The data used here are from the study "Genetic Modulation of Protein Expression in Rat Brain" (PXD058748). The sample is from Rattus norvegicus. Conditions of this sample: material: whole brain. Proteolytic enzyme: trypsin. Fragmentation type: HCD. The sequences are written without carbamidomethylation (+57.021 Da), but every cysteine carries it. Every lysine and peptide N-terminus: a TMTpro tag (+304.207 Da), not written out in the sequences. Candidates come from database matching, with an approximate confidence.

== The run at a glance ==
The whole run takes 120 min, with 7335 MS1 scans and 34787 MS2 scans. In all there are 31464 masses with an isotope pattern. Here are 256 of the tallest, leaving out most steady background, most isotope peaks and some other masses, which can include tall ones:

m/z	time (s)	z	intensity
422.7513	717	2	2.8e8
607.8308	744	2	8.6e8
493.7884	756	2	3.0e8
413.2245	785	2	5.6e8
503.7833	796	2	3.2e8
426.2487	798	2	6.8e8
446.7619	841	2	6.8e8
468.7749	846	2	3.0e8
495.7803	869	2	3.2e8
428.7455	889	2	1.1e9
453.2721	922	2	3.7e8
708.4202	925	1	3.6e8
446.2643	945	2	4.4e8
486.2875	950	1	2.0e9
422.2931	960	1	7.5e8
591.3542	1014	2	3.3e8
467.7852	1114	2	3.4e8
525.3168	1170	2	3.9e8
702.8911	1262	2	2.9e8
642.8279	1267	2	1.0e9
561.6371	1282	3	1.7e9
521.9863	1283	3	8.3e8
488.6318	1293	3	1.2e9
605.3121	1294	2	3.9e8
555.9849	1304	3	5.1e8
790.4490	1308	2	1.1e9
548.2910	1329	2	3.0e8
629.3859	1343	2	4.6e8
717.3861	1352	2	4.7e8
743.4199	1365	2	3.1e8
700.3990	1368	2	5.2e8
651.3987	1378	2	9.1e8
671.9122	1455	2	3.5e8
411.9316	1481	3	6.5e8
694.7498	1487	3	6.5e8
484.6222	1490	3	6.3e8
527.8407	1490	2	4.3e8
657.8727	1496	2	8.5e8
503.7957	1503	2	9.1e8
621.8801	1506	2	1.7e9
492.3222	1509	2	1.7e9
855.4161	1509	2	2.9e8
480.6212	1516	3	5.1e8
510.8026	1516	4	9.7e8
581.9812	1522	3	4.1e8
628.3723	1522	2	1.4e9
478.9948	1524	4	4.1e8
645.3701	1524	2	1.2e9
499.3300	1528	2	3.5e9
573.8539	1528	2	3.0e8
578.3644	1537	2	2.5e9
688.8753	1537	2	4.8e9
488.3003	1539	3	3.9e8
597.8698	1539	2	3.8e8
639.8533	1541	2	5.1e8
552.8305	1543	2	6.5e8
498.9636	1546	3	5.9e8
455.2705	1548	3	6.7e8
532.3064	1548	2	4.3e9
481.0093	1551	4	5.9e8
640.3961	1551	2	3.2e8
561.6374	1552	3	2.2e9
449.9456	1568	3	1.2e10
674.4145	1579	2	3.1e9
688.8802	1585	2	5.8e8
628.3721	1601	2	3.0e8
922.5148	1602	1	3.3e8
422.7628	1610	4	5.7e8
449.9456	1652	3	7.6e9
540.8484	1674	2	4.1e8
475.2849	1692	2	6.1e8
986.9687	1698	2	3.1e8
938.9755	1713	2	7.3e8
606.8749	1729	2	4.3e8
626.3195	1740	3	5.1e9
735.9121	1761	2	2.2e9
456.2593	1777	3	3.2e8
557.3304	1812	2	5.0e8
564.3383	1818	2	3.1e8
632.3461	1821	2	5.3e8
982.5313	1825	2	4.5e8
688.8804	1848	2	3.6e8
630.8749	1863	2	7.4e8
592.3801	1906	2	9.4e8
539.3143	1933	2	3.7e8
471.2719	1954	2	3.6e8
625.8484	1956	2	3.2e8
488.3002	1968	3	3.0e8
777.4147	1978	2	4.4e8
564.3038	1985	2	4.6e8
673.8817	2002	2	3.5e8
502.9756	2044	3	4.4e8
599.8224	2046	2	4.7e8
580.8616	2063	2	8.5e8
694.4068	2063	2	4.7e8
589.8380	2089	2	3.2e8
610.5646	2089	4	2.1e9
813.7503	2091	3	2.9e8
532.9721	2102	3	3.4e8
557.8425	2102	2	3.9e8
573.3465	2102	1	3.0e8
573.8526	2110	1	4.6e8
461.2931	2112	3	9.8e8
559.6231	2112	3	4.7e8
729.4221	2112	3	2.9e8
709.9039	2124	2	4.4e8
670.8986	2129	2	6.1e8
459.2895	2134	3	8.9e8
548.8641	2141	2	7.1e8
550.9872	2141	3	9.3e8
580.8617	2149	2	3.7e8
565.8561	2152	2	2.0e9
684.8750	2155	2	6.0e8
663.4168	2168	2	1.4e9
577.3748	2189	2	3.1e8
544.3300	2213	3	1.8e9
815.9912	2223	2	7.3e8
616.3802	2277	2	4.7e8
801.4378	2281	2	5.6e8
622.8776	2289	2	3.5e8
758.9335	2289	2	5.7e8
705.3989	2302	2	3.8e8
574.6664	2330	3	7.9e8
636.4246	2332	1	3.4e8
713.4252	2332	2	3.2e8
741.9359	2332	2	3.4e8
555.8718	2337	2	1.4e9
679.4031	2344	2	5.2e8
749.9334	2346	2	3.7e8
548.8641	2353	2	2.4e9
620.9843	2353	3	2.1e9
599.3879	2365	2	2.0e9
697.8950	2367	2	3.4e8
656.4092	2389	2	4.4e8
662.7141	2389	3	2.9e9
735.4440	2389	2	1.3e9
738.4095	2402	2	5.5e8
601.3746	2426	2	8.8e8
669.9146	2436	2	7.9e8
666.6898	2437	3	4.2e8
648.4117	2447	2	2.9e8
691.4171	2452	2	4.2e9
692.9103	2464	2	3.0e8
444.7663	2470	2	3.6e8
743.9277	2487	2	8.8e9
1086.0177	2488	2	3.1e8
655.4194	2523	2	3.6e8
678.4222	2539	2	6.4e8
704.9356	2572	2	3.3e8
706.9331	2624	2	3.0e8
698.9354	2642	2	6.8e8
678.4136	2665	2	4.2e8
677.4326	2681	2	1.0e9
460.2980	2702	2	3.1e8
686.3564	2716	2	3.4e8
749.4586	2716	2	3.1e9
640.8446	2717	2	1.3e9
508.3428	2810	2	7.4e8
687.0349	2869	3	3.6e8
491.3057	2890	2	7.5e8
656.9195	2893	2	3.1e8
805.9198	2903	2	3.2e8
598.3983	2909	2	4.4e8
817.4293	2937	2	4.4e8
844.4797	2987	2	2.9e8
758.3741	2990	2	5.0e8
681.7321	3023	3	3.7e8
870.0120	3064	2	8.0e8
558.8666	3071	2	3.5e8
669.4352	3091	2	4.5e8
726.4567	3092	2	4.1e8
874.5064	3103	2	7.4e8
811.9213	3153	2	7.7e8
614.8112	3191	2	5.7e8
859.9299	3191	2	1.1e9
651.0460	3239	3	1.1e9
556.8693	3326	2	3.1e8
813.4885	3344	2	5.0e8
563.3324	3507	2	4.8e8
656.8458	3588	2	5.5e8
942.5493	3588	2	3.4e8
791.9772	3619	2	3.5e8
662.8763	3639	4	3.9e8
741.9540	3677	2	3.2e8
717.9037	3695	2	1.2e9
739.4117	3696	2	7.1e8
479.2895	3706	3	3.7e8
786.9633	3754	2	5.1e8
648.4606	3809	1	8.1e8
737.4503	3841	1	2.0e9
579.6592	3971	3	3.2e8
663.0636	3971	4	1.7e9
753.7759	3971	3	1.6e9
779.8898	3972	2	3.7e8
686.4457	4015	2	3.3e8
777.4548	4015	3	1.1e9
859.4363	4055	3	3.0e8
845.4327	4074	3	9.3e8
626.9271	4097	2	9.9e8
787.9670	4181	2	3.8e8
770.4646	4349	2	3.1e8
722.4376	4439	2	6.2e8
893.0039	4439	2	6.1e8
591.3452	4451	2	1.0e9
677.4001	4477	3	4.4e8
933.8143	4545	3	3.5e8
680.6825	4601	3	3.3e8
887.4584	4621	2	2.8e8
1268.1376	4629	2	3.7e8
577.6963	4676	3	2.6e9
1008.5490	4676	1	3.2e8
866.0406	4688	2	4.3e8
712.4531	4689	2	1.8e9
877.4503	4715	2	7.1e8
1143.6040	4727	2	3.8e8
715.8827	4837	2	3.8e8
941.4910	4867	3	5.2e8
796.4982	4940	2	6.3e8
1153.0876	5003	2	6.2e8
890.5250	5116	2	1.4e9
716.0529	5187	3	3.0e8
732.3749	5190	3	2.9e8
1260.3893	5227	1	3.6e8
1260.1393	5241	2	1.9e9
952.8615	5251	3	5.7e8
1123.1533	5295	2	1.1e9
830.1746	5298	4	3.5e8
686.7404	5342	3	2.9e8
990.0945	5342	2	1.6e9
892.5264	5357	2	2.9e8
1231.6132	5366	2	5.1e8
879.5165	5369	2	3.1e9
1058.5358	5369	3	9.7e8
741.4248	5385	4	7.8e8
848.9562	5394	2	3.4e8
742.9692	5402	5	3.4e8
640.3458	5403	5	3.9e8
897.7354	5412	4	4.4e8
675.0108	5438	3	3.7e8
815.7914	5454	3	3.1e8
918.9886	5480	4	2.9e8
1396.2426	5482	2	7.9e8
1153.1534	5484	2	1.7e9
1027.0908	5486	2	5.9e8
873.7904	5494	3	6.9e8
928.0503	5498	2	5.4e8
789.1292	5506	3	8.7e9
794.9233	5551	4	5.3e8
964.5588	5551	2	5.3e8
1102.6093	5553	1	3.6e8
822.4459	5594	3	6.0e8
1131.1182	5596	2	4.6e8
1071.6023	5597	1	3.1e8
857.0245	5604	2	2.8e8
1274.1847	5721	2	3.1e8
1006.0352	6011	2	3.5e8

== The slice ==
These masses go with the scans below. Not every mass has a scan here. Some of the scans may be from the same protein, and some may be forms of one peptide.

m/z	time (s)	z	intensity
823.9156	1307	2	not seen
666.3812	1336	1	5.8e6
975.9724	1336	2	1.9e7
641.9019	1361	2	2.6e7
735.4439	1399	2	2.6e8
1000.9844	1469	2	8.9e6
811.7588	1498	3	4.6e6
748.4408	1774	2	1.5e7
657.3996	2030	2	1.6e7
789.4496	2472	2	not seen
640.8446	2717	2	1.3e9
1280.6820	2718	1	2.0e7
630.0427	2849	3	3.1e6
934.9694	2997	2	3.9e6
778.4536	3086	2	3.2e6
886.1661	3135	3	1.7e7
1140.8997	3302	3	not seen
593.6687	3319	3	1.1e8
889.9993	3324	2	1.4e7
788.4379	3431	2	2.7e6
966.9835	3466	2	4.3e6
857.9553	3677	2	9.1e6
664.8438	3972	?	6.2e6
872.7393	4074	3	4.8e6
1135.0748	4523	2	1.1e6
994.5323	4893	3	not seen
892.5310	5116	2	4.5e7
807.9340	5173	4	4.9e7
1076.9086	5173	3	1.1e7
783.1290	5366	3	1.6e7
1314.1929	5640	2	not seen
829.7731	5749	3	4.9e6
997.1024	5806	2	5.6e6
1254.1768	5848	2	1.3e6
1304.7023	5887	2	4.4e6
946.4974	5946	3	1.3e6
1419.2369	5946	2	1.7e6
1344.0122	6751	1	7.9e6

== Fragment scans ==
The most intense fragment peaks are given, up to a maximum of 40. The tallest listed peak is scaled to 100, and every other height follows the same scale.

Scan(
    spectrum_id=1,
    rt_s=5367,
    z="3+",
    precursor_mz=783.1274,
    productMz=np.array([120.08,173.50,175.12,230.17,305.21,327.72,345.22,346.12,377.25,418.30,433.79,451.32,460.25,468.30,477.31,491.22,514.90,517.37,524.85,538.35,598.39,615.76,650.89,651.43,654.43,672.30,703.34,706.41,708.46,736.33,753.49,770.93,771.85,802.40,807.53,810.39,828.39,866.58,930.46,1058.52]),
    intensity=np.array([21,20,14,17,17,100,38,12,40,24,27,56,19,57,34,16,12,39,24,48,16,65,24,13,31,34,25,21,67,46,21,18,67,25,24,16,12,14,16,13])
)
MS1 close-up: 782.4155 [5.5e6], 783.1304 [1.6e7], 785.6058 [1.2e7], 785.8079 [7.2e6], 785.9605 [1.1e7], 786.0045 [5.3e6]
Possible identities: {"LVHVLSLCGQEVGLSK": "99%"}
From: FRY microtubule binding protein (Fry, A0A096MKB4)
Matched peaks: 451.32 y1, 538.35 y2, 651.43 y3, 708.46 y4, 807.53 y5, 418.30 b1, 517.37 b2, 654.43 b3, 327.72 b3^2, 753.49 b4, 377.25 b4^2, 866.58 b5, 433.79 b5^2, 477.31 b6^2, 706.41 b10^2, 770.93 b11^2, 468.30 b6-18^2, 524.85 b7-18^2, 346.12 internal CGQ, 305.21 whole tag

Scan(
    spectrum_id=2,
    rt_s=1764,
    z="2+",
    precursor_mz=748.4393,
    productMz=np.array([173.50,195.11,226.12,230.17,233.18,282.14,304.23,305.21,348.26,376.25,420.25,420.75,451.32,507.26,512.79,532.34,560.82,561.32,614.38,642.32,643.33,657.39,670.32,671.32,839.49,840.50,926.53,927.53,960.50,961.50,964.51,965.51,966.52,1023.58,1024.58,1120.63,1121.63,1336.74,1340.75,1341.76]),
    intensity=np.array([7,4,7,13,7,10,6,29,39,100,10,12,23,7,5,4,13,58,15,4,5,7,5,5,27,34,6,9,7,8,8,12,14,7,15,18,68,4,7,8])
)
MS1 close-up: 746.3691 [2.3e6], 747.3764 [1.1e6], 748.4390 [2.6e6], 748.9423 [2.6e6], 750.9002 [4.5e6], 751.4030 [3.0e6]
Possible identities: {"APPSPQYK": "99%"}
From: gamma-glutamylcyclotransferase (Ggct, D3ZPV8)
Matched peaks: 451.32 y1, 614.38 y2, 839.49 y4, 420.25 y4^2, 926.53 y5, 1023.58 y6, 1120.63 y7, 560.82 y7^2, 376.25 b1, 657.39 b4, 348.26 a1, 195.11 internal PP, 226.12 internal PQ, 282.14 internal PPS, 507.26 internal PPSPQ, 670.32 internal PPSPQY, 305.21 whole tag

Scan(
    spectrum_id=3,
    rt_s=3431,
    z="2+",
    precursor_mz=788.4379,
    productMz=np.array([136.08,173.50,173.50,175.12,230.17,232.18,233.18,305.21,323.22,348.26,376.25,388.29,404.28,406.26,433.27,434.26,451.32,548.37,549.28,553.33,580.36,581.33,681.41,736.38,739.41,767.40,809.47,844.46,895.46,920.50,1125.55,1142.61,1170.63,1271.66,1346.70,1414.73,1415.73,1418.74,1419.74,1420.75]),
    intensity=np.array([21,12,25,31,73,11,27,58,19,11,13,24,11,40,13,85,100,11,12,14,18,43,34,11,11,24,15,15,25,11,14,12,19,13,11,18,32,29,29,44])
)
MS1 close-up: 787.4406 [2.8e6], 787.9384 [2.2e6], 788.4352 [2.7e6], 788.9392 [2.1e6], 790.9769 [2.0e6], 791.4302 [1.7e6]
Possible identities: {"EFWQTEK": "99%"}
From: Calcium uptake protein 1, mitochondrial (Micu1, A0A0G2K0T5)
Matched peaks: 451.32 y1, 580.36 y2, 681.41 y3, 809.47 y4, 1142.61 y6, 434.26 b1, 581.33 b2, 767.40 b3, 895.46 b4, 1125.55 b6, 406.26 a1, 553.33 a2, 739.41 a3, 305.21 whole tag

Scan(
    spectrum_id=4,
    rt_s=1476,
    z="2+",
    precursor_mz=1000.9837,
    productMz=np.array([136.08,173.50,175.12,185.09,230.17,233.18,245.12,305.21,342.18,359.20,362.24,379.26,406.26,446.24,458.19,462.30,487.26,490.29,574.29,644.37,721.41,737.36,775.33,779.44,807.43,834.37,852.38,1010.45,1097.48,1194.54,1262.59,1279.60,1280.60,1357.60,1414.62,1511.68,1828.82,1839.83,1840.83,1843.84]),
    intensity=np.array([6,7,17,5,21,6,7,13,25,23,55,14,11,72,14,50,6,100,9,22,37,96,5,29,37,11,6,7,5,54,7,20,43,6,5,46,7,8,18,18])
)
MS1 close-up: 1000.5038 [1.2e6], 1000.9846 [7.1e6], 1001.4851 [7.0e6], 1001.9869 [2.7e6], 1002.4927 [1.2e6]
Possible identities: {"GQPGYPSSADYSQPSR": "99%"}
From: Protein bassoon (Bsn, O88778)
Matched peaks: 175.12 y1, 359.20 y3, 487.26 y4, 574.29 y5, 737.36 y6, 852.38 y7, 1010.45 y9, 1097.48 y10, 1194.54 y11, 1357.60 y12, 1414.62 y13, 1511.68 y14, 362.24 b1, 490.29 b2, 644.37 b4, 807.43 b5, 245.12 y2-17, 342.18 y3-17, 834.37 y7-18, 462.30 a2, 779.44 a5, 185.09 internal PS, 458.19 internal PSSAD, 136.08 immonium Y, 305.21 whole tag

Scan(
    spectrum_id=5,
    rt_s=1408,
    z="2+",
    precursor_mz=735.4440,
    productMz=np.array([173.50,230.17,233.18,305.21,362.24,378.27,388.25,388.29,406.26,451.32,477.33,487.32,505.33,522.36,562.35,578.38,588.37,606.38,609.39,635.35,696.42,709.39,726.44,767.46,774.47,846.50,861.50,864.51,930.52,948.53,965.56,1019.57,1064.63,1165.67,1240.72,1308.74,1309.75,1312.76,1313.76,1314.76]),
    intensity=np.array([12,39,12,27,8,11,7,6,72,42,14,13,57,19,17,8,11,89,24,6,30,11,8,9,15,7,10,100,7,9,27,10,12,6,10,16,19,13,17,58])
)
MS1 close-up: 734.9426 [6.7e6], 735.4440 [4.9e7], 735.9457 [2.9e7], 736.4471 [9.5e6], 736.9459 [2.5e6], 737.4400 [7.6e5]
Possible identities: {"TVTPASSAK": "99%"}
From: Dihydropyrimidinase-related protein 2 (Dpysl2, A0A8I6ANE0)
Matched peaks: 451.32 y1, 522.36 y2, 609.39 y3, 696.42 y4, 767.46 y5, 864.51 y6, 965.56 y7, 1064.63 y8, 406.26 b1, 505.33 b2, 606.38 b3, 774.47 b5, 861.50 b6, 948.53 b7, 1019.57 b8, 846.50 y6-18, 487.32 b2-18, 588.37 b3-18, 930.52 b7-18, 378.27 a1, 477.33 a2, 578.38 a3, 726.44 precursor-18^2, 305.21 whole tag

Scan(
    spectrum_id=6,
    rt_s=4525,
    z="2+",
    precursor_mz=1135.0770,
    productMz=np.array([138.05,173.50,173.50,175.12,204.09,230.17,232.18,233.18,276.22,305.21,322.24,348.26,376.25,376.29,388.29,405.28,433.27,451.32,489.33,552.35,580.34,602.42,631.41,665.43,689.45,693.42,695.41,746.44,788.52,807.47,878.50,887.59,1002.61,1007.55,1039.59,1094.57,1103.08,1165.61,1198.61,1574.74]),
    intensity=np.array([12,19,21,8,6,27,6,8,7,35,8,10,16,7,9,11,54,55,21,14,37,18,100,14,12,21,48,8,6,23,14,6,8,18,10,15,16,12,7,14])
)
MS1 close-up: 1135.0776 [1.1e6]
Possible identities: {"QFLNAESAYMDPM(ox)K": "99%"}
From: Protein bassoon (Bsn, O88778)
Matched peaks: 451.32 y1, 695.41 y3, 433.27 b1, 580.34 b2, 693.42 b3, 807.47 b4, 878.50 b5, 1007.55 b6, 1094.57 b7, 1165.61 b8, 1574.74 b11, 631.41 y3-64, 746.44 y4-64, 1198.61 y8-64, 405.28 a1, 552.35 a2, 665.43 a3, 1103.08 precursor-64^2, 305.21 whole tag

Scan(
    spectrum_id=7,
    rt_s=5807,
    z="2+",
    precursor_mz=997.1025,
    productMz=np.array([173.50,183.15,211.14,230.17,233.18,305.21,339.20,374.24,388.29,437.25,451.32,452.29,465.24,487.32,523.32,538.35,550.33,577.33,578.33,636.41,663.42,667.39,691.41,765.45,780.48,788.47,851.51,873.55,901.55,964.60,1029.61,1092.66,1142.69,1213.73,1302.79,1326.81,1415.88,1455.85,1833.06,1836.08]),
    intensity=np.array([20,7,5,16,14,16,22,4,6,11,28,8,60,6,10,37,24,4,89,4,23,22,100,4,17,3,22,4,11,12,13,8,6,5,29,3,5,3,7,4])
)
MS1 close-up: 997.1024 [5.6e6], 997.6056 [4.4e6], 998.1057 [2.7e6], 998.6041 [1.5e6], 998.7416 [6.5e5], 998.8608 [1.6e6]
Possible identities: {"CLLPLQLALESK": "99%"}
From: ARFGEF family member 3 (Arfgef3, A0A8I5ZMK5)
Matched peaks: 451.32 y1, 538.35 y2, 667.39 y3, 780.48 y4, 851.51 y5, 964.60 y6, 1092.66 y7, 1302.79 y9, 1415.88 y10, 465.24 b1, 578.33 b2, 691.41 b3, 788.47 b4, 901.55 b5, 1029.61 b6, 1142.69 b7, 1213.73 b8, 1326.81 b9, 1455.85 b10, 437.25 a1, 550.33 a2, 663.42 a3, 873.55 a5, 183.15 internal LP-28, 211.14 internal LP, 339.20 internal PLQ, 452.29 internal LPLQ, 523.32 internal PLQLA, 636.41 internal PLQLAL, 305.21 whole tag

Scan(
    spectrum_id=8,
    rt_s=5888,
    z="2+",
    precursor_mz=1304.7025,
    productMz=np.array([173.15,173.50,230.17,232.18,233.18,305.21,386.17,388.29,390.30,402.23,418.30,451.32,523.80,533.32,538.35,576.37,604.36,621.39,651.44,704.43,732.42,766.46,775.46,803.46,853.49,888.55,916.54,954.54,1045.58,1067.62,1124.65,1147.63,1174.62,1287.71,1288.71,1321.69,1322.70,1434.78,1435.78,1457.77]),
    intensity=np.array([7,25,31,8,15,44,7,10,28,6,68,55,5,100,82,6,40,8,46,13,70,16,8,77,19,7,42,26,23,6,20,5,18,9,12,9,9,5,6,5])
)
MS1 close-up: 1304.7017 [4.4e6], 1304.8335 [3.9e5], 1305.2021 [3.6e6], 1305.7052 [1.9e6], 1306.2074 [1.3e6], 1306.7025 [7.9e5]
Possible identities: {"IDAQAIEEFYGLTSDISK": "99%"}
From: Ubiquitin carboxyl-terminal hydrolase 12 (Usp12, D0RB01) (or a close relative)
Matched peaks: 451.32 y1, 538.35 y2, 651.44 y3, 766.46 y4, 853.49 y5, 954.54 y6, 1067.62 y7, 1124.65 y8, 1287.71 y9, 1434.78 y10, 418.30 b1, 533.32 b2, 604.36 b3, 732.42 b4, 803.46 b5, 916.54 b6, 1045.58 b7, 1174.62 b8, 1321.69 b9, 390.30 a1, 576.37 a3, 704.43 a4, 775.46 a5, 888.55 a6, 386.17 internal DAQA, 305.21 whole tag, 1288.71 y9+i, 1322.70 b9+i, 1435.78 y10+i

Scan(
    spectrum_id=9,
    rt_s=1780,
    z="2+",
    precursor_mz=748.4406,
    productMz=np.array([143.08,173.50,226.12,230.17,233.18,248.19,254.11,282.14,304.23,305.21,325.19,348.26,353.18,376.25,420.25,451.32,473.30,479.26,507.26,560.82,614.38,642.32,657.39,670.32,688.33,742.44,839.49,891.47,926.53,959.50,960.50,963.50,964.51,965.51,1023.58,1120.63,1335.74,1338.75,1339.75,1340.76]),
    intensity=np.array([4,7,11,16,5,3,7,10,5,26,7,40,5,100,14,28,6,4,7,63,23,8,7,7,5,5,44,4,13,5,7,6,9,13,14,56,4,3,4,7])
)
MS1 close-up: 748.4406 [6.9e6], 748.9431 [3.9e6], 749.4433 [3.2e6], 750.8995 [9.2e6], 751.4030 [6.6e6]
Same precursor as scan 2 and at about the same time. Shared peaks include scan 2's y1, y2, y4, y4^2, y5, y6, y7 and y7^2.
Possible identities: {"APPSPQYK": "99%"}
From: gamma-glutamylcyclotransferase (Ggct, D3ZPV8)
Matched peaks: 451.32 y1, 614.38 y2, 742.44 y3, 839.49 y4, 420.25 y4^2, 926.53 y5, 1023.58 y6, 1120.63 y7, 560.82 y7^2, 376.25 b1, 473.30 b2, 657.39 b4, 348.26 a1, 226.12 internal PQ, 282.14 internal PPS, 507.26 internal PPSPQ, 670.32 internal PPSPQY, 305.21 whole tag

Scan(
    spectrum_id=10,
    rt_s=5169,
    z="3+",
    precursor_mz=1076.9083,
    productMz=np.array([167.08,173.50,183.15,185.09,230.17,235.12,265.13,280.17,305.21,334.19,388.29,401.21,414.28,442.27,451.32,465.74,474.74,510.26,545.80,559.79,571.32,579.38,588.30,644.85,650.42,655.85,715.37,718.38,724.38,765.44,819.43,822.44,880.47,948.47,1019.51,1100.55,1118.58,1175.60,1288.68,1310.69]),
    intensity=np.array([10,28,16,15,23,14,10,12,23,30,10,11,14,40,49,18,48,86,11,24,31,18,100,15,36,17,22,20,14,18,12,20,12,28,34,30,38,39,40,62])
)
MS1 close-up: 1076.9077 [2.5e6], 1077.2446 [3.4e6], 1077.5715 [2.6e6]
Possible identities: {"HEFTEAVGLPSIPVHPIGYDDAQK": "99%"}
From: Glutamate carboxypeptidase 2 (Folh1, P70627)
Matched peaks: 451.32 y1, 579.38 y2, 650.42 y3, 765.44 y4, 880.47 y5, 1100.55 y7, 1310.69 y9, 655.85 y9^2, 724.38 y10^2, 822.44 y12^2, 442.27 b1, 571.32 b2, 718.38 b3, 819.43 b4, 948.47 b5, 474.74 b5^2, 1019.51 b6, 510.26 b6^2, 1118.58 b7, 559.79 b7^2, 1175.60 b8, 588.30 b8^2, 1288.68 b9, 644.85 b9^2, 715.37 y10-18^2, 401.21 b4-18^2, 465.74 b5-18^2, 414.28 a1, 167.08 internal PS-18, 185.09 internal PS, 235.12 internal HP, 334.19 internal PVH, 305.21 whole tag

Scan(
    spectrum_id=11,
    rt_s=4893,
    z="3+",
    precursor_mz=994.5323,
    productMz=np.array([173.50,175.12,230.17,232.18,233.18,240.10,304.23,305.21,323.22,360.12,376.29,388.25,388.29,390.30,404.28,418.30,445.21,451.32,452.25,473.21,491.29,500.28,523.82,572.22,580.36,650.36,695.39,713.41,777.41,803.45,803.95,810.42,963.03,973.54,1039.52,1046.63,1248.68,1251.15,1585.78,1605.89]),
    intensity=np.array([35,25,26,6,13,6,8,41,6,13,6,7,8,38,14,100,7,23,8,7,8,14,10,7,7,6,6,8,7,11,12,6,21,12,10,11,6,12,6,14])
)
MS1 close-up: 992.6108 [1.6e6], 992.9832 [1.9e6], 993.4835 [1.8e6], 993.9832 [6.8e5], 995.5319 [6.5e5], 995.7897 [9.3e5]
Possible identities: {"IPM(ox)DITEQQPFLSDNKPLDR": "90%"}
From: Electrogenic sodium bicarbonate cotransporter 1 (Slc4a4, Q9JI66)
Matched peaks: 175.12 y1, 500.28 y4, 1046.63 y6, 523.82 y6^2, 1248.68 y8, 1605.89 y11, 803.45 y11^2, 418.30 b1, 777.41 b4, 713.41 b4-64, 973.54 b6-18, 390.30 a1, 360.12 internal PM(ox)D, 473.21 internal PM(ox)DI, 305.21 whole tag, 803.95 y11^2+i

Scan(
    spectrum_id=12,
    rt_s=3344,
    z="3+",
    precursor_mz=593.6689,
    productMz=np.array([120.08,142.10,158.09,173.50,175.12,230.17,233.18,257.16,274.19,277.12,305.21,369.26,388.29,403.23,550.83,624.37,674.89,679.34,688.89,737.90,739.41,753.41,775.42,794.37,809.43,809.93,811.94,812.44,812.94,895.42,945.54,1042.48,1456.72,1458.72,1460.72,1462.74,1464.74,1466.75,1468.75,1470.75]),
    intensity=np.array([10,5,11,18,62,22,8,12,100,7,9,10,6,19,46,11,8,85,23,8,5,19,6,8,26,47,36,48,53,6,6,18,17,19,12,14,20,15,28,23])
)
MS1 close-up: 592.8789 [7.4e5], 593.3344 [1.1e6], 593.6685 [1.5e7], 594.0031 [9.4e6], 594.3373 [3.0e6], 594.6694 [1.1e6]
Possible identities: {"KFTDFEEVR": "99%"}
From: Dynamin-1 (Dnm1, P21575)
Matched peaks: 175.12 y1, 274.19 y2, 403.23 y3, 679.34 y5, 794.37 y6, 895.42 y7, 1042.48 y8, 369.26 b1^2, 550.83 b4^2, 624.37 b5^2, 688.89 b6^2, 753.41 b7^2, 158.09 y1-17, 257.16 y2-17, 277.12 internal FE, 120.08 immonium F, 305.21 whole tag

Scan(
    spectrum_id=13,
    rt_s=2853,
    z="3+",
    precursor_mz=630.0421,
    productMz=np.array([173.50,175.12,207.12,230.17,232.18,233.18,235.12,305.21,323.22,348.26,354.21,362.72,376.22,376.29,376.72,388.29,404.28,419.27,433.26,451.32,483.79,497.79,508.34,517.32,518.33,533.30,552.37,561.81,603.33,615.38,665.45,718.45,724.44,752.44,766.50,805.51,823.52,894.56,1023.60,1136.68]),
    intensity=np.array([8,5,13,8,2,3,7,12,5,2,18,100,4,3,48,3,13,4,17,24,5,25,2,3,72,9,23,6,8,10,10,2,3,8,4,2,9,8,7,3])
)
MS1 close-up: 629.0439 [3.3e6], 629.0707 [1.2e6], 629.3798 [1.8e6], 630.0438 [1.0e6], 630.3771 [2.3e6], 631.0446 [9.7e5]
Possible identities: {"VNPHLEAGTLTK": "99%"}
From: Neuralized-like protein 4 (Neurl4, D4A198)
Matched peaks: 451.32 y1, 552.37 y2, 665.45 y3, 766.50 y4, 823.52 y5, 894.56 y6, 1023.60 y7, 1136.68 y8, 404.28 b1, 518.33 b2, 615.38 b3, 752.44 b4, 376.72 b4^2, 433.26 b5^2, 497.79 b6^2, 533.30 b7^2, 561.81 b8^2, 805.51 y5-18, 603.33 b9-18^2, 376.29 a1, 724.44 a4, 207.12 internal PH-28, 235.12 internal PH, 305.21 whole tag

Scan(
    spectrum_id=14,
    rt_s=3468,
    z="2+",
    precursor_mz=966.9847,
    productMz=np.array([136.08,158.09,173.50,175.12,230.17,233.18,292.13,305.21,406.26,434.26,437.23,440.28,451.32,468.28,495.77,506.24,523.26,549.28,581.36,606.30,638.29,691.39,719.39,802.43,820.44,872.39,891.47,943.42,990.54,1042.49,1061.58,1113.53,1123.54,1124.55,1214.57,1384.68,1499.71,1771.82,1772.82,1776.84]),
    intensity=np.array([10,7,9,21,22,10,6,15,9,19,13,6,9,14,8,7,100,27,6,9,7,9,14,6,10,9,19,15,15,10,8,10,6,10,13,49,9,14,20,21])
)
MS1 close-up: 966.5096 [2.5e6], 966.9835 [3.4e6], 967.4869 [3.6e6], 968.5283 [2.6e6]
Possible identities: {"EDGLTAVAAYDYQGR": "99%"}
From: Plexin-A1 (Plxna1, A0A8I6AGW9)
Matched peaks: 175.12 y1, 523.26 y4, 638.29 y5, 872.39 y7, 943.42 y8, 1042.49 y9, 1113.53 y10, 1214.57 y11, 1384.68 y13, 1499.71 y14, 434.26 b1, 549.28 b2, 606.30 b3, 719.39 b4, 820.44 b5, 891.47 b6, 990.54 b7, 1061.58 b8, 158.09 y1-17, 506.24 y4-17, 802.43 b5-18, 406.26 a1, 691.39 a4, 292.13 internal YQ, 136.08 immonium Y, 305.21 whole tag

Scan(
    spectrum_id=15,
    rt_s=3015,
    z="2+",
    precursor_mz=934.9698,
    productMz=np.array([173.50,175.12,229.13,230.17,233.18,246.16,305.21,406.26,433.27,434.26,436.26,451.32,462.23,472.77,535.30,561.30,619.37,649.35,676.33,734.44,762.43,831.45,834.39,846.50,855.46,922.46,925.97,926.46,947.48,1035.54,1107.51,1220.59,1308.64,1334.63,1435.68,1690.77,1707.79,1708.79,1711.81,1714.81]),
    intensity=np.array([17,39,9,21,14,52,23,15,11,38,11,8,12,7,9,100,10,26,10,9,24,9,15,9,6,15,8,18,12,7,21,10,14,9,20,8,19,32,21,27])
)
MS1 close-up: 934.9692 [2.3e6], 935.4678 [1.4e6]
Possible identities: {"ETNLCLSADVSEAR": "99%"}
From: Uridine 5'-monophosphate synthase (Umps, A0ABK0M2N2)
Matched peaks: 175.12 y1, 246.16 y2, 462.23 y4, 561.30 y5, 676.33 y6, 834.39 y8, 947.48 y9, 1107.51 y10, 1220.59 y11, 1334.63 y12, 1435.68 y13, 434.26 b1, 535.30 b2, 649.35 b3, 762.43 b4, 922.46 b5, 1035.54 b6, 1308.64 b9, 229.13 y2-17, 406.26 a1, 734.44 a4, 925.97 precursor-18^2, 926.46 precursor-17^2, 305.21 whole tag

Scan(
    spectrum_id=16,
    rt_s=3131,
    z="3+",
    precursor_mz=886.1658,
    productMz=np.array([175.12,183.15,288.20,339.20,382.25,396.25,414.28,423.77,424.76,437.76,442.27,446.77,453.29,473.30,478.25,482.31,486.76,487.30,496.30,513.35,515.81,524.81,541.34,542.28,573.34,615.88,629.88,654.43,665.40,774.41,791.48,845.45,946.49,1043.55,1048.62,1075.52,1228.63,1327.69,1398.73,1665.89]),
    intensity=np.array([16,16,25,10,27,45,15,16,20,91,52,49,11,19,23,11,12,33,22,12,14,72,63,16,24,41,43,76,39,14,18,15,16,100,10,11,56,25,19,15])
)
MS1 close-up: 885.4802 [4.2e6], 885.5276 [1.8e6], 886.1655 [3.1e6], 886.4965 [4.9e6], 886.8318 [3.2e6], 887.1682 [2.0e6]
Possible identities: {"HVIHTVGPIAVGQPTASQAAELR": "99%"}
From: ADP-ribose glycohydrolase MACROD1 (Macrod1, Q8K4G6)
Matched peaks: 175.12 y1, 288.20 y2, 774.41 y7, 845.45 y8, 946.49 y9, 1043.55 y10, 1228.63 y12, 1327.69 y13, 1398.73 y14, 1665.89 y17, 442.27 b1, 541.34 b2, 654.43 b3, 791.48 b4, 396.25 b4^2, 446.77 b5^2, 496.30 b6^2, 1048.62 b7, 524.81 b7^2, 573.34 b8^2, 629.88 b9^2, 665.40 b10^2, 437.76 b5-18^2, 487.30 b6-18^2, 515.81 b7-18^2, 414.28 a1, 513.35 a2, 339.20 internal GPIA

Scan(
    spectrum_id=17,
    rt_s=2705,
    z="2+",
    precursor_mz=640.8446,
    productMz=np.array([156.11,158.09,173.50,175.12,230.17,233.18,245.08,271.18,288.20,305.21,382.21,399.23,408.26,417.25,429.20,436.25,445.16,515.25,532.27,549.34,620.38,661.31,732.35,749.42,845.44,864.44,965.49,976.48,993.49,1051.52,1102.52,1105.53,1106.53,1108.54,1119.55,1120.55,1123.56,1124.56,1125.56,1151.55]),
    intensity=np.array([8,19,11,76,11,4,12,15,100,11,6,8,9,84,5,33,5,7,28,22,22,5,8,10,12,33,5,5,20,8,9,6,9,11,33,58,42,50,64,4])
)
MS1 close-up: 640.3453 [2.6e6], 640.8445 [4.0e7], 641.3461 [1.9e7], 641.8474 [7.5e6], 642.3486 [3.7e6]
Possible identities: {"MLAEDELR": "99%"}
From: ADP-ribosylation factor 1 (Arf1, P84079) (or a close relative)
Matched peaks: 175.12 y1, 288.20 y2, 417.25 y3, 532.27 y4, 661.31 y5, 732.35 y6, 845.44 y7, 436.25 b1, 549.34 b2, 620.38 b3, 749.42 b4, 864.44 b5, 993.49 b6, 158.09 y1-17, 271.18 y2-17, 399.23 y3-18, 515.25 y4-17, 408.26 a1, 965.49 a6, 245.08 internal ED, 429.20 internal LAED, 445.16 internal AEDE, 305.21 whole tag

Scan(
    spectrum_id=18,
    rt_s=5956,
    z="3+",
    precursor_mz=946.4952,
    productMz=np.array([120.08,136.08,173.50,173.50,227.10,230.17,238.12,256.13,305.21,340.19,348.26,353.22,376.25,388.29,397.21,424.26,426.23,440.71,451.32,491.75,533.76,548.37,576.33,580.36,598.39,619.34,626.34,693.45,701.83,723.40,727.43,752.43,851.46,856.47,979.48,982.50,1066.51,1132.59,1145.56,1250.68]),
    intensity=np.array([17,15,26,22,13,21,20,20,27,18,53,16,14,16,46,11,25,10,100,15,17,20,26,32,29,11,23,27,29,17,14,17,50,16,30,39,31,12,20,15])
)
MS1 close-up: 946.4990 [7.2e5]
Possible identities: {"AEAFQMYQEAAQLDMLLEK": "99%"}
From: Flotillin-1 (Flot1, Q9Z1E1)
Matched peaks: 451.32 y1, 580.36 y2, 693.45 y3, 376.25 b1, 576.33 b3, 723.40 b4, 851.46 b5, 982.50 b6, 1145.56 b7, 348.26 a1, 120.08 immonium F, 136.08 immonium Y, 305.21 whole tag

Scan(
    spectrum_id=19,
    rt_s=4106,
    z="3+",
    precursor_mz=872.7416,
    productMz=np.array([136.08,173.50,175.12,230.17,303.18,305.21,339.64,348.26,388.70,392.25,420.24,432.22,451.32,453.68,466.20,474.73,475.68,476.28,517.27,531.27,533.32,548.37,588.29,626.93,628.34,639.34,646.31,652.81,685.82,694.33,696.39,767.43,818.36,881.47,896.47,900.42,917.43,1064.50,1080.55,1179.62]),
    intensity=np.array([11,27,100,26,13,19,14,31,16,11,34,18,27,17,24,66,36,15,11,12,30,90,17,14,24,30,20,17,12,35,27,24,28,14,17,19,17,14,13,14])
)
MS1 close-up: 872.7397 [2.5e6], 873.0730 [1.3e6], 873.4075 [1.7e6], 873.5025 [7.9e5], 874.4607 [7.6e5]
Possible identities: {"NGYHGDLNETFFVGDVDEGAR": "90%"}
From: Methionine aminopeptidase (Metap1, D3ZE72)
Matched peaks: 175.12 y1, 303.18 y3, 432.22 y4, 646.31 y6, 818.36 y8, 917.43 y9, 1064.50 y10, 476.28 b2, 639.34 b3, 388.70 b4^2, 474.73 b6^2, 531.27 b7^2, 588.29 b8^2, 652.81 b9^2, 694.33 b10-18^2, 136.08 immonium Y, 305.21 whole tag

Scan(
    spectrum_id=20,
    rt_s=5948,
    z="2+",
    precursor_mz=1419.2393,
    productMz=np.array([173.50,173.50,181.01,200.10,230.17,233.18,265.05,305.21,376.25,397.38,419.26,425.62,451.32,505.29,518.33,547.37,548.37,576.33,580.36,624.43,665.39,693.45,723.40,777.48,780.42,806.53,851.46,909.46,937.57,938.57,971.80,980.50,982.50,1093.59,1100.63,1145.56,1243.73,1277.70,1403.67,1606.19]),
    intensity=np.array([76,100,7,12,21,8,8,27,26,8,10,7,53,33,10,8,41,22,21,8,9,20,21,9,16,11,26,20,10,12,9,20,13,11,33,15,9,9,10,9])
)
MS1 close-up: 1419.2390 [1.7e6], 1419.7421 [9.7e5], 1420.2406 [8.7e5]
The same neutral mass as scan 18, at another charge and at about the same time. Recurring here: scan 18's b3, b4, b5, b6, b7, y1, y2 and y3.
Possible identities: {"AEAFQMYQEAAQLDMLLEK": "99%"}
From: Flotillin-1 (Flot1, Q9Z1E1)
Matched peaks: 451.32 y1, 580.36 y2, 693.45 y3, 806.53 y4, 937.57 y5, 376.25 b1, 505.29 b2, 576.33 b3, 723.40 b4, 851.46 b5, 982.50 b6, 1145.56 b7, 305.21 whole tag

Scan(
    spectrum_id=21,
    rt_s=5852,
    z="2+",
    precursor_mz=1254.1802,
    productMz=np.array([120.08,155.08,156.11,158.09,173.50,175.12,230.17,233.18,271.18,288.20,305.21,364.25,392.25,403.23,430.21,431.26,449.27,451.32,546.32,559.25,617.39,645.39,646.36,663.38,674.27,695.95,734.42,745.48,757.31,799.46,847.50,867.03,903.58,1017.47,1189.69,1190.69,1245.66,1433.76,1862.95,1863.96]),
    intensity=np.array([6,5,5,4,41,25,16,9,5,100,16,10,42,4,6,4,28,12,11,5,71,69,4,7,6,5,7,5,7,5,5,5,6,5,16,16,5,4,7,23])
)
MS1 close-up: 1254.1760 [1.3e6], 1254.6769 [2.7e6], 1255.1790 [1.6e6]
Possible identities: {"SGPVPGFQEDTLQLAFIDLR": "99%"}
From: a variant or close relative of Exocyst complex component 6 (Exoc6, O54923)
Matched peaks: 175.12 y1, 288.20 y2, 403.23 y3, 663.38 y5, 734.42 y6, 847.50 y7, 1189.69 y10, 1433.76 y12, 1862.95 y16, 392.25 b1, 449.27 b2, 546.32 b3, 645.39 b4, 799.46 b6, 158.09 y1-17, 271.18 y2-17, 646.36 y5-17, 431.26 b2-18, 364.25 a1, 617.39 a4, 1245.66 precursor-17^2, 155.08 internal GP, 430.21 internal PGFQ, 559.25 internal PGFQE, 674.27 internal PGFQED, 120.08 immonium F, 305.21 whole tag, 1190.69 y10+i

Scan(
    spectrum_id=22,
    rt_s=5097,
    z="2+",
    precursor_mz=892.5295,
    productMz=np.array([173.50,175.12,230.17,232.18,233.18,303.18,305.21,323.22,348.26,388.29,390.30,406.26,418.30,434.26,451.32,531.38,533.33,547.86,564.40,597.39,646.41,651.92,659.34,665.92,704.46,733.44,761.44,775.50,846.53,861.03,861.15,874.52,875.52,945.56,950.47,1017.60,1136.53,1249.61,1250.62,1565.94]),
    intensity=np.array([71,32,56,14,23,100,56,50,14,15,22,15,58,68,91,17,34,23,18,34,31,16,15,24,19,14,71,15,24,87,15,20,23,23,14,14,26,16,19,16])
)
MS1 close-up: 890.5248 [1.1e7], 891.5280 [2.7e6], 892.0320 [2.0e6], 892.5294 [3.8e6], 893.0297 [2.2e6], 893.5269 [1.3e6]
Possible identities: {"EVLDIAAGM(ox)IK": "99%"}
From: Methionine aminopeptidase (Metap1, D3ZE72)
Matched peaks: 451.32 y1, 564.40 y2, 434.26 b1, 533.33 b2, 646.41 b3, 761.44 b4, 874.52 b5, 945.56 b6, 704.46 y4-64, 775.50 y5-64, 846.53 y6-64, 406.26 a1, 733.44 a4, 305.21 whole tag

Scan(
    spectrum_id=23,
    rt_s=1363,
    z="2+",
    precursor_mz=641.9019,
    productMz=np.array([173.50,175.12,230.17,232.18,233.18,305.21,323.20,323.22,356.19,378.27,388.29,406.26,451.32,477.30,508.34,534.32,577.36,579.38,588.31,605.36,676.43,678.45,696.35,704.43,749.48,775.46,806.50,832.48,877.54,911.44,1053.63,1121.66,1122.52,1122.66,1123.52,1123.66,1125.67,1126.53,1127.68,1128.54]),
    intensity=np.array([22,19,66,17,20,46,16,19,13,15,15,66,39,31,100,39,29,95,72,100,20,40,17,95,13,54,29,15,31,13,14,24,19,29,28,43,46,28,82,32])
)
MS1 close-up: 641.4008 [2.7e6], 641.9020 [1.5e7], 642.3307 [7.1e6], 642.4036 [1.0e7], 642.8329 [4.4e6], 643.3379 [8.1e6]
Possible identities: {"TAGAVAGK": "99%"}
From: 26S proteasome non-ATPase regulatory subunit 1 (Psmd1, G3V8B6)
Matched peaks: 451.32 y1, 508.34 y2, 579.38 y3, 678.45 y4, 749.48 y5, 806.50 y6, 877.54 y7, 406.26 b1, 477.30 b2, 534.32 b3, 605.36 b4, 704.43 b5, 775.46 b6, 832.48 b7, 378.27 a1, 577.36 a4, 676.43 a5, 305.21 whole tag

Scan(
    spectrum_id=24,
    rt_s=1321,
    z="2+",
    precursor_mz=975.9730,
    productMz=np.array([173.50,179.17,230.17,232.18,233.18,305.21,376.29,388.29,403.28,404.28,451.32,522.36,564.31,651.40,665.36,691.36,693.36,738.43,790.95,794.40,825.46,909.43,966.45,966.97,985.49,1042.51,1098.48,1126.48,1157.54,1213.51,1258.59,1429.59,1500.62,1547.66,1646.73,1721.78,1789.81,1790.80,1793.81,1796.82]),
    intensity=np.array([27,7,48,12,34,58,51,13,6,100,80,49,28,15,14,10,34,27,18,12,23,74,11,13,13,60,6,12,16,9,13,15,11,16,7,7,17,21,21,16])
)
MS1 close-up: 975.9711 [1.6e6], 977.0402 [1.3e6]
Possible identities: {"VCETDGCSSEAK": "99%"}
From: Methionine aminopeptidase (Metap1, D3ZE72)
Matched peaks: 451.32 y1, 522.36 y2, 651.40 y3, 738.43 y4, 825.46 y5, 985.49 y6, 1042.51 y7, 1157.54 y8, 1258.59 y9, 1547.66 y11, 404.28 b1, 564.31 b2, 693.36 b3, 794.40 b4, 909.43 b5, 966.45 b6, 1126.48 b7, 1213.51 b8, 1429.59 b10, 1500.62 b11, 376.29 a1, 665.36 a3, 1098.48 a7, 966.97 precursor-18^2, 305.21 whole tag

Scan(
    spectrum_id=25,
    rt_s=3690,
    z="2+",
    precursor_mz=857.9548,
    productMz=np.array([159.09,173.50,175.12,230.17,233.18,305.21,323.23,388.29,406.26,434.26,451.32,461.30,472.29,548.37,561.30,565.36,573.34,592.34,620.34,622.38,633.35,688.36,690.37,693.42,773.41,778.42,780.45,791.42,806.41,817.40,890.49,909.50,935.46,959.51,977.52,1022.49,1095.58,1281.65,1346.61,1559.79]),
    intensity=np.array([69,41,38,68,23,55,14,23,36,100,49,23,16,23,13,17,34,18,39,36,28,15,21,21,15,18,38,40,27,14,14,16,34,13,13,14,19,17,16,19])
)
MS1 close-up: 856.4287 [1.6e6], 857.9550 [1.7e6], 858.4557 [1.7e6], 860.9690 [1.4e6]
Possible identities: {"EWWESAGNK": "99%"}
From: ARFGEF family member 3 (Arfgef3, A0A8I5ZMK5)
Matched peaks: 451.32 y1, 565.36 y2, 622.38 y3, 693.42 y4, 780.45 y5, 909.50 y6, 1095.58 y7, 1281.65 y8, 434.26 b1, 620.34 b2, 806.41 b3, 935.46 b4, 1022.49 b5, 406.26 a1, 592.34 a2, 778.42 a3, 159.09 immonium W, 305.21 whole tag

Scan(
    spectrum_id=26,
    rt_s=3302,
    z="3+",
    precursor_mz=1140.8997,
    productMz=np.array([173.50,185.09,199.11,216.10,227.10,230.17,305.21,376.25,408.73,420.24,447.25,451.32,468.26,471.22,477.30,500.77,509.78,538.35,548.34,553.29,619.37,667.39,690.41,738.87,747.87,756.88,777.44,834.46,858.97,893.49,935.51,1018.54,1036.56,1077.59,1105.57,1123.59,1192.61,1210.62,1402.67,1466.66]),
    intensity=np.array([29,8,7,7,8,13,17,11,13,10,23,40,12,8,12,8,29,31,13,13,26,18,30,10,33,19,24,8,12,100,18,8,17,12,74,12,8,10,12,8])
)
Possible identities: {"ATAAASGTTSSSNTVVAGQDSFPDPEESK": "99%"}
From: FRY microtubule binding protein (Fry, A0A096MKB4)
Matched peaks: 451.32 y1, 538.35 y2, 667.39 y3, 893.49 y5, 447.25 y5^2, 1105.57 y7, 553.29 y7^2, 376.25 b1, 477.30 b2, 548.34 b3, 619.37 b4, 690.41 b5, 777.44 b6, 834.46 b7, 935.51 b8, 1036.56 b9, 1123.59 b10, 1210.62 b11, 1018.54 b9-18, 1192.61 b11-18, 199.11 internal PE-28, 216.10 internal NT, 227.10 internal PE, 305.21 whole tag

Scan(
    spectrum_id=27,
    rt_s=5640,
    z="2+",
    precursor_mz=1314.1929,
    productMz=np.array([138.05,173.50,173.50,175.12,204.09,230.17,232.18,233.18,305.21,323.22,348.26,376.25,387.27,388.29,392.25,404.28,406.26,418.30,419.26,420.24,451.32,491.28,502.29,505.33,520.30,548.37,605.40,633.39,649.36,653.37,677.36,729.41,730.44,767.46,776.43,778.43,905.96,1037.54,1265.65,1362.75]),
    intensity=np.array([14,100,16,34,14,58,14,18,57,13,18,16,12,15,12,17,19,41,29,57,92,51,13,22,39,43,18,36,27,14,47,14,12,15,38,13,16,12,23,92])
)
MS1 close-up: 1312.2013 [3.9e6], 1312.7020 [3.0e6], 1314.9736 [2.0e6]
Possible identities: {"DAWVFGGIDPQSGAAVVHEIVR": "90%"}
From: Glutamate carboxypeptidase 2 (Folh1, P70627)
Matched peaks: 175.12 y1, 387.27 y3, 653.37 y5, 1362.75 y13, 420.24 b1, 491.28 b2, 677.36 b3, 776.43 b4, 1037.54 b7, 1265.65 b9, 392.25 a1, 649.36 a3, 305.21 whole tag

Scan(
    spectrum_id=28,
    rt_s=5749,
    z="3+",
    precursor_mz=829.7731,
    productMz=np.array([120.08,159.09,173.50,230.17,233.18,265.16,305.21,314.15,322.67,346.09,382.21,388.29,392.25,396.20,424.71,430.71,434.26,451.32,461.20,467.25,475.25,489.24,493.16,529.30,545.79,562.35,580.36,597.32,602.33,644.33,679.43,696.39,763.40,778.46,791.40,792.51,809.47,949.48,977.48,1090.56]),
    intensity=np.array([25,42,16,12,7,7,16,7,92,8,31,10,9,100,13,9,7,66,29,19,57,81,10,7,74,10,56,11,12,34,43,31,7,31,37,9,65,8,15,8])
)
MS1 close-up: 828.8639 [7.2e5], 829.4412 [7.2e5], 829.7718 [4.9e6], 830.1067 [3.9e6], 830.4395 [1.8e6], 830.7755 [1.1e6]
Possible identities: {"SHDFWLLFDDDIVEK": "99%"}
From: Ubiquitin carboxyl-terminal hydrolase 12 (Usp12, D0RB01)
Matched peaks: 451.32 y1, 580.36 y2, 679.43 y3, 792.51 y4, 392.25 b1, 529.30 b2, 265.16 b2^2, 644.33 b3, 322.67 b3^2, 791.40 b4, 396.20 b4^2, 977.48 b5, 489.24 b5^2, 1090.56 b6, 545.79 b6^2, 602.33 b7^2, 562.35 y2-18, 763.40 a4, 949.48 a5, 346.09 internal DDD, 493.16 internal FDDD, 120.08 immonium F, 159.09 immonium W, 305.21 whole tag

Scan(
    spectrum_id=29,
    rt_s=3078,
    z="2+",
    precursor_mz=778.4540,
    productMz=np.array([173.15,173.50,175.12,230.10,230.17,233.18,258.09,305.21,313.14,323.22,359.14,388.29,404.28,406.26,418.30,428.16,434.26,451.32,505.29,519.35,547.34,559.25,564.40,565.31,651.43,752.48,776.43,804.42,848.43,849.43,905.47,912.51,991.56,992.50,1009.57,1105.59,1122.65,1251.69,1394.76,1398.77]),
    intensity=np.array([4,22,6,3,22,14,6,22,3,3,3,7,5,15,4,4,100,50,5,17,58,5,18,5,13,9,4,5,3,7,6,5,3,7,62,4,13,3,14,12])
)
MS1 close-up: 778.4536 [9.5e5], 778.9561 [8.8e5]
Possible identities: {"ELPCTSLK": "99%"}
From: Nuclear transcription factor, X-box binding 1 (Nfx1, A0ABK0M1C8)
Matched peaks: 451.32 y1, 564.40 y2, 651.43 y3, 752.48 y4, 912.51 y5, 1009.57 y6, 505.29 y6^2, 1122.65 y7, 434.26 b1, 547.34 b2, 804.42 b4, 905.47 b5, 992.50 b6, 1105.59 b7, 991.56 y6-18, 406.26 a1, 519.35 a2, 776.43 a4, 230.10 internal PC-28, 258.09 internal PC, 359.14 internal PCT, 559.25 internal PCTSL, 305.21 whole tag

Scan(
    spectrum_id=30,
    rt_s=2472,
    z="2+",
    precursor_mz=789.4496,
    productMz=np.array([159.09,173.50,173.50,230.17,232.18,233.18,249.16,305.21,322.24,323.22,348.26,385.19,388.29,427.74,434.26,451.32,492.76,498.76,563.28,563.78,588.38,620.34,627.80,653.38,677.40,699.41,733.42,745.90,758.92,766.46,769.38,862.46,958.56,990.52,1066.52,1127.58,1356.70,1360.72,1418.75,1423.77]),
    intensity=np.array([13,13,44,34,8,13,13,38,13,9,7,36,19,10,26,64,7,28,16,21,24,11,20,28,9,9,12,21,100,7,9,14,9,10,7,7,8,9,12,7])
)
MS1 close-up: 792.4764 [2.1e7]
Possible identities: {"EWLEQHK": "99%"}
From: ADP-ribose glycohydrolase MACROD1 (Macrod1, Q8K4G6)
Matched peaks: 451.32 y1, 588.38 y2, 958.56 y5, 434.26 b1, 620.34 b2, 733.42 b3, 862.46 b4, 990.52 b5, 1127.58 b6, 699.41 y3-17, 159.09 immonium W, 305.21 whole tag

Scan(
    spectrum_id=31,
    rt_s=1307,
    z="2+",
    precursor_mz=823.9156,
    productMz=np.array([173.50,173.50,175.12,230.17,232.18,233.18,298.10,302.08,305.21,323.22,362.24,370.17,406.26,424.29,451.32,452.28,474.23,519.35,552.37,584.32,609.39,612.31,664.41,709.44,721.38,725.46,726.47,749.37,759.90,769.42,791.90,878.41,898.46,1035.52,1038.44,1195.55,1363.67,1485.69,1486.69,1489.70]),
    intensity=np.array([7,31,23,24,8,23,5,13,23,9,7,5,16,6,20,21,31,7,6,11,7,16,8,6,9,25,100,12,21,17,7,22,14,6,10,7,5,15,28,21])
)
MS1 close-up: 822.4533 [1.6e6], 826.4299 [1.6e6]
Possible identities: {"FCHECGTK": "99%"}
From: Zinc finger C2HC domain-containing protein 1A (Zc2hc1a, A0A8I6AU51)
Matched peaks: 451.32 y1, 552.37 y2, 609.39 y3, 769.42 y4, 898.46 y5, 1035.52 y6, 1195.55 y7, 452.28 b1, 612.31 b2, 749.37 b3, 878.41 b4, 1038.44 b5, 424.29 a1, 584.32 a2, 721.38 a3, 305.21 whole tag

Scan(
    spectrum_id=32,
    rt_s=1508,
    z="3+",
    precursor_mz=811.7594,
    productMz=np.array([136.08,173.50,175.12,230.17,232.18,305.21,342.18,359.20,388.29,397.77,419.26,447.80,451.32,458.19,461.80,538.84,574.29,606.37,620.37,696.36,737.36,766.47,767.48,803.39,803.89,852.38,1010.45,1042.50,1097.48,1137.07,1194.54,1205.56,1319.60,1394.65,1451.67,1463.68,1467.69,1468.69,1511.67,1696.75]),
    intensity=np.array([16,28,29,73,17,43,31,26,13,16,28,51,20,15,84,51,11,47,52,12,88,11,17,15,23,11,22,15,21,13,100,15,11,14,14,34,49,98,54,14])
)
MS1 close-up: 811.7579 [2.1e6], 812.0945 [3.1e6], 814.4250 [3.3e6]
Against scan 4, this peptide measures about 432.30 Da heavier. The peaks in common include scan 4's y3, y5, y6, y7, y9, y10, y11 and y14.
Possible identities: {"KGQPGYPSSADYSQPSR": "99%"}
From: Protein bassoon (Bsn, O88778)
Matched peaks: 175.12 y1, 359.20 y3, 574.29 y5, 737.36 y6, 852.38 y7, 1010.45 y9, 1097.48 y10, 1194.54 y11, 1511.67 y14, 1696.75 y16, 397.77 b2^2, 461.80 b3^2, 538.84 b5^2, 620.37 b6^2, 342.18 y3-17, 458.19 internal PSSAD, 136.08 immonium Y, 305.21 whole tag

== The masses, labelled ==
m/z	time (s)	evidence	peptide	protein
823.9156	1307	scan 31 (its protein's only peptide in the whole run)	FCHECGTK	Zc2hc1a (rests on one peptide)
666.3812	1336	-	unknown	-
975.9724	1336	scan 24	VCETDGCSSEAK	Metap1
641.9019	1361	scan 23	TAGAVAGK	Psmd1
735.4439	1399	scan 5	TVTPASSAK	Dpysl2
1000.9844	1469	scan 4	GQPGYPSSADYSQPSR	Bsn
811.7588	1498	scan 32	KGQPGYPSSADYSQPSR	Bsn
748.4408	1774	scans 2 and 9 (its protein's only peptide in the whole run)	APPSPQYK	Ggct (rests on one peptide)
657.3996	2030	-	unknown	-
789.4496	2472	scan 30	EWLEQHK	Macrod1
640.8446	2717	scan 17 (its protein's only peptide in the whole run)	MLAEDELR	Arf1 (or a close relative) (rests on one peptide)
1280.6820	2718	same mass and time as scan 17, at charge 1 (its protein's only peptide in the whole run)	MLAEDELR	Arf1 (or a close relative) (rests on one peptide)
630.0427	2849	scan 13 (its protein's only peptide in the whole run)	VNPHLEAGTLTK	Neurl4 (rests on one peptide)
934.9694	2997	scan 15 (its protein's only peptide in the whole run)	ETNLCLSADVSEAR	Umps (rests on one peptide)
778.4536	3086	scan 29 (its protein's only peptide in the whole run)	ELPCTSLK	Nfx1 (rests on one peptide)
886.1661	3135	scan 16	HVIHTVGPIAVGQPTASQAAELR	Macrod1
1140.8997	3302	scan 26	ATAAASGTTSSSNTVVAGQDSFPDPEESK	Fry
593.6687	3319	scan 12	KFTDFEEVR	Dnm1
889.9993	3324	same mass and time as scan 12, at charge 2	KFTDFEEVR	Dnm1
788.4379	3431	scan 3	EFWQTEK	Micu1
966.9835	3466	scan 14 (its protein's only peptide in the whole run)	EDGLTAVAAYDYQGR	Plxna1 (rests on one peptide)
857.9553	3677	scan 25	EWWESAGNK	Arfgef3
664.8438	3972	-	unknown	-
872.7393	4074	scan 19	NGYHGDLNETFFVGDVDEGAR	Metap1
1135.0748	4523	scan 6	QFLNAESAYMDPM(ox)K	Bsn
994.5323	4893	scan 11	IPM(ox)DITEQQPFLSDNKPLDR	Slc4a4
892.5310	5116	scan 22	EVLDIAAGM(ox)IK	Metap1
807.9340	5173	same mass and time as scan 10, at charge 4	HEFTEAVGLPSIPVHPIGYDDAQK	Folh1
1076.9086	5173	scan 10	HEFTEAVGLPSIPVHPIGYDDAQK	Folh1
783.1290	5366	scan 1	LVHVLSLCGQEVGLSK	Fry
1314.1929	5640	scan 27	DAWVFGGIDPQSGAAVVHEIVR	Folh1
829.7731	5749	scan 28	SHDFWLLFDDDIVEK	Usp12
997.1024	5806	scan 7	CLLPLQLALESK	Arfgef3
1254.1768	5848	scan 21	SGPVPGFQEDTLQLAFIDLR	a variant or close relative of Exoc6
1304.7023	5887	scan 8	IDAQAIEEFYGLTSDISK	Usp12 (or a close relative)
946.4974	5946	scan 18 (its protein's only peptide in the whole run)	AEAFQMYQEAAQLDMLLEK	Flot1 (rests on one peptide)
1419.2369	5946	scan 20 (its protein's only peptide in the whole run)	AEAFQMYQEAAQLDMLLEK	Flot1 (rests on one peptide)
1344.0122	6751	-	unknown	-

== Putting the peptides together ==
- Scans 1 and 26: 2 peptides of FRY microtubule binding protein (Fry, A0A096MKB4). These scans cover residues 1569-1597 and 2441-2456 of its 3056 residues.
- Scans 4, 6 and 32: 3 peptides of Protein bassoon (Bsn, O88778). These scans cover residues 1285-1298 and 3689-3705 of its 3938 residues.
- Scans 7 and 25: 2 peptides of ARFGEF family member 3 (Arfgef3, A0A8I5ZMK5). These scans cover residues 49-60 and 1998-2006 of its 2171 residues.
- Scans 8 and 28: 2 peptides of Ubiquitin carboxyl-terminal hydrolase 12 (Usp12, D0RB01). These scans cover residues 324-356 of its 370 residues. 1 of the peptides could also come from a close relative.
- Scans 10 and 27: 2 peptides of Glutamate carboxypeptidase 2 (Folh1, P70627). These scans cover residues 283-306 and 381-402 of its 752 residues.
- Scans 16 and 30: 2 peptides of ADP-ribose glycohydrolase MACROD1 (Macrod1, Q8K4G6). These scans cover residues 155-177 and 222-228 of its 258 residues.
- Scans 19, 22 and 24: 3 peptides of Methionine aminopeptidase (Metap1, D3ZE72). These scans cover residues 40-51, 180-190 and 258-278 of its 418 residues.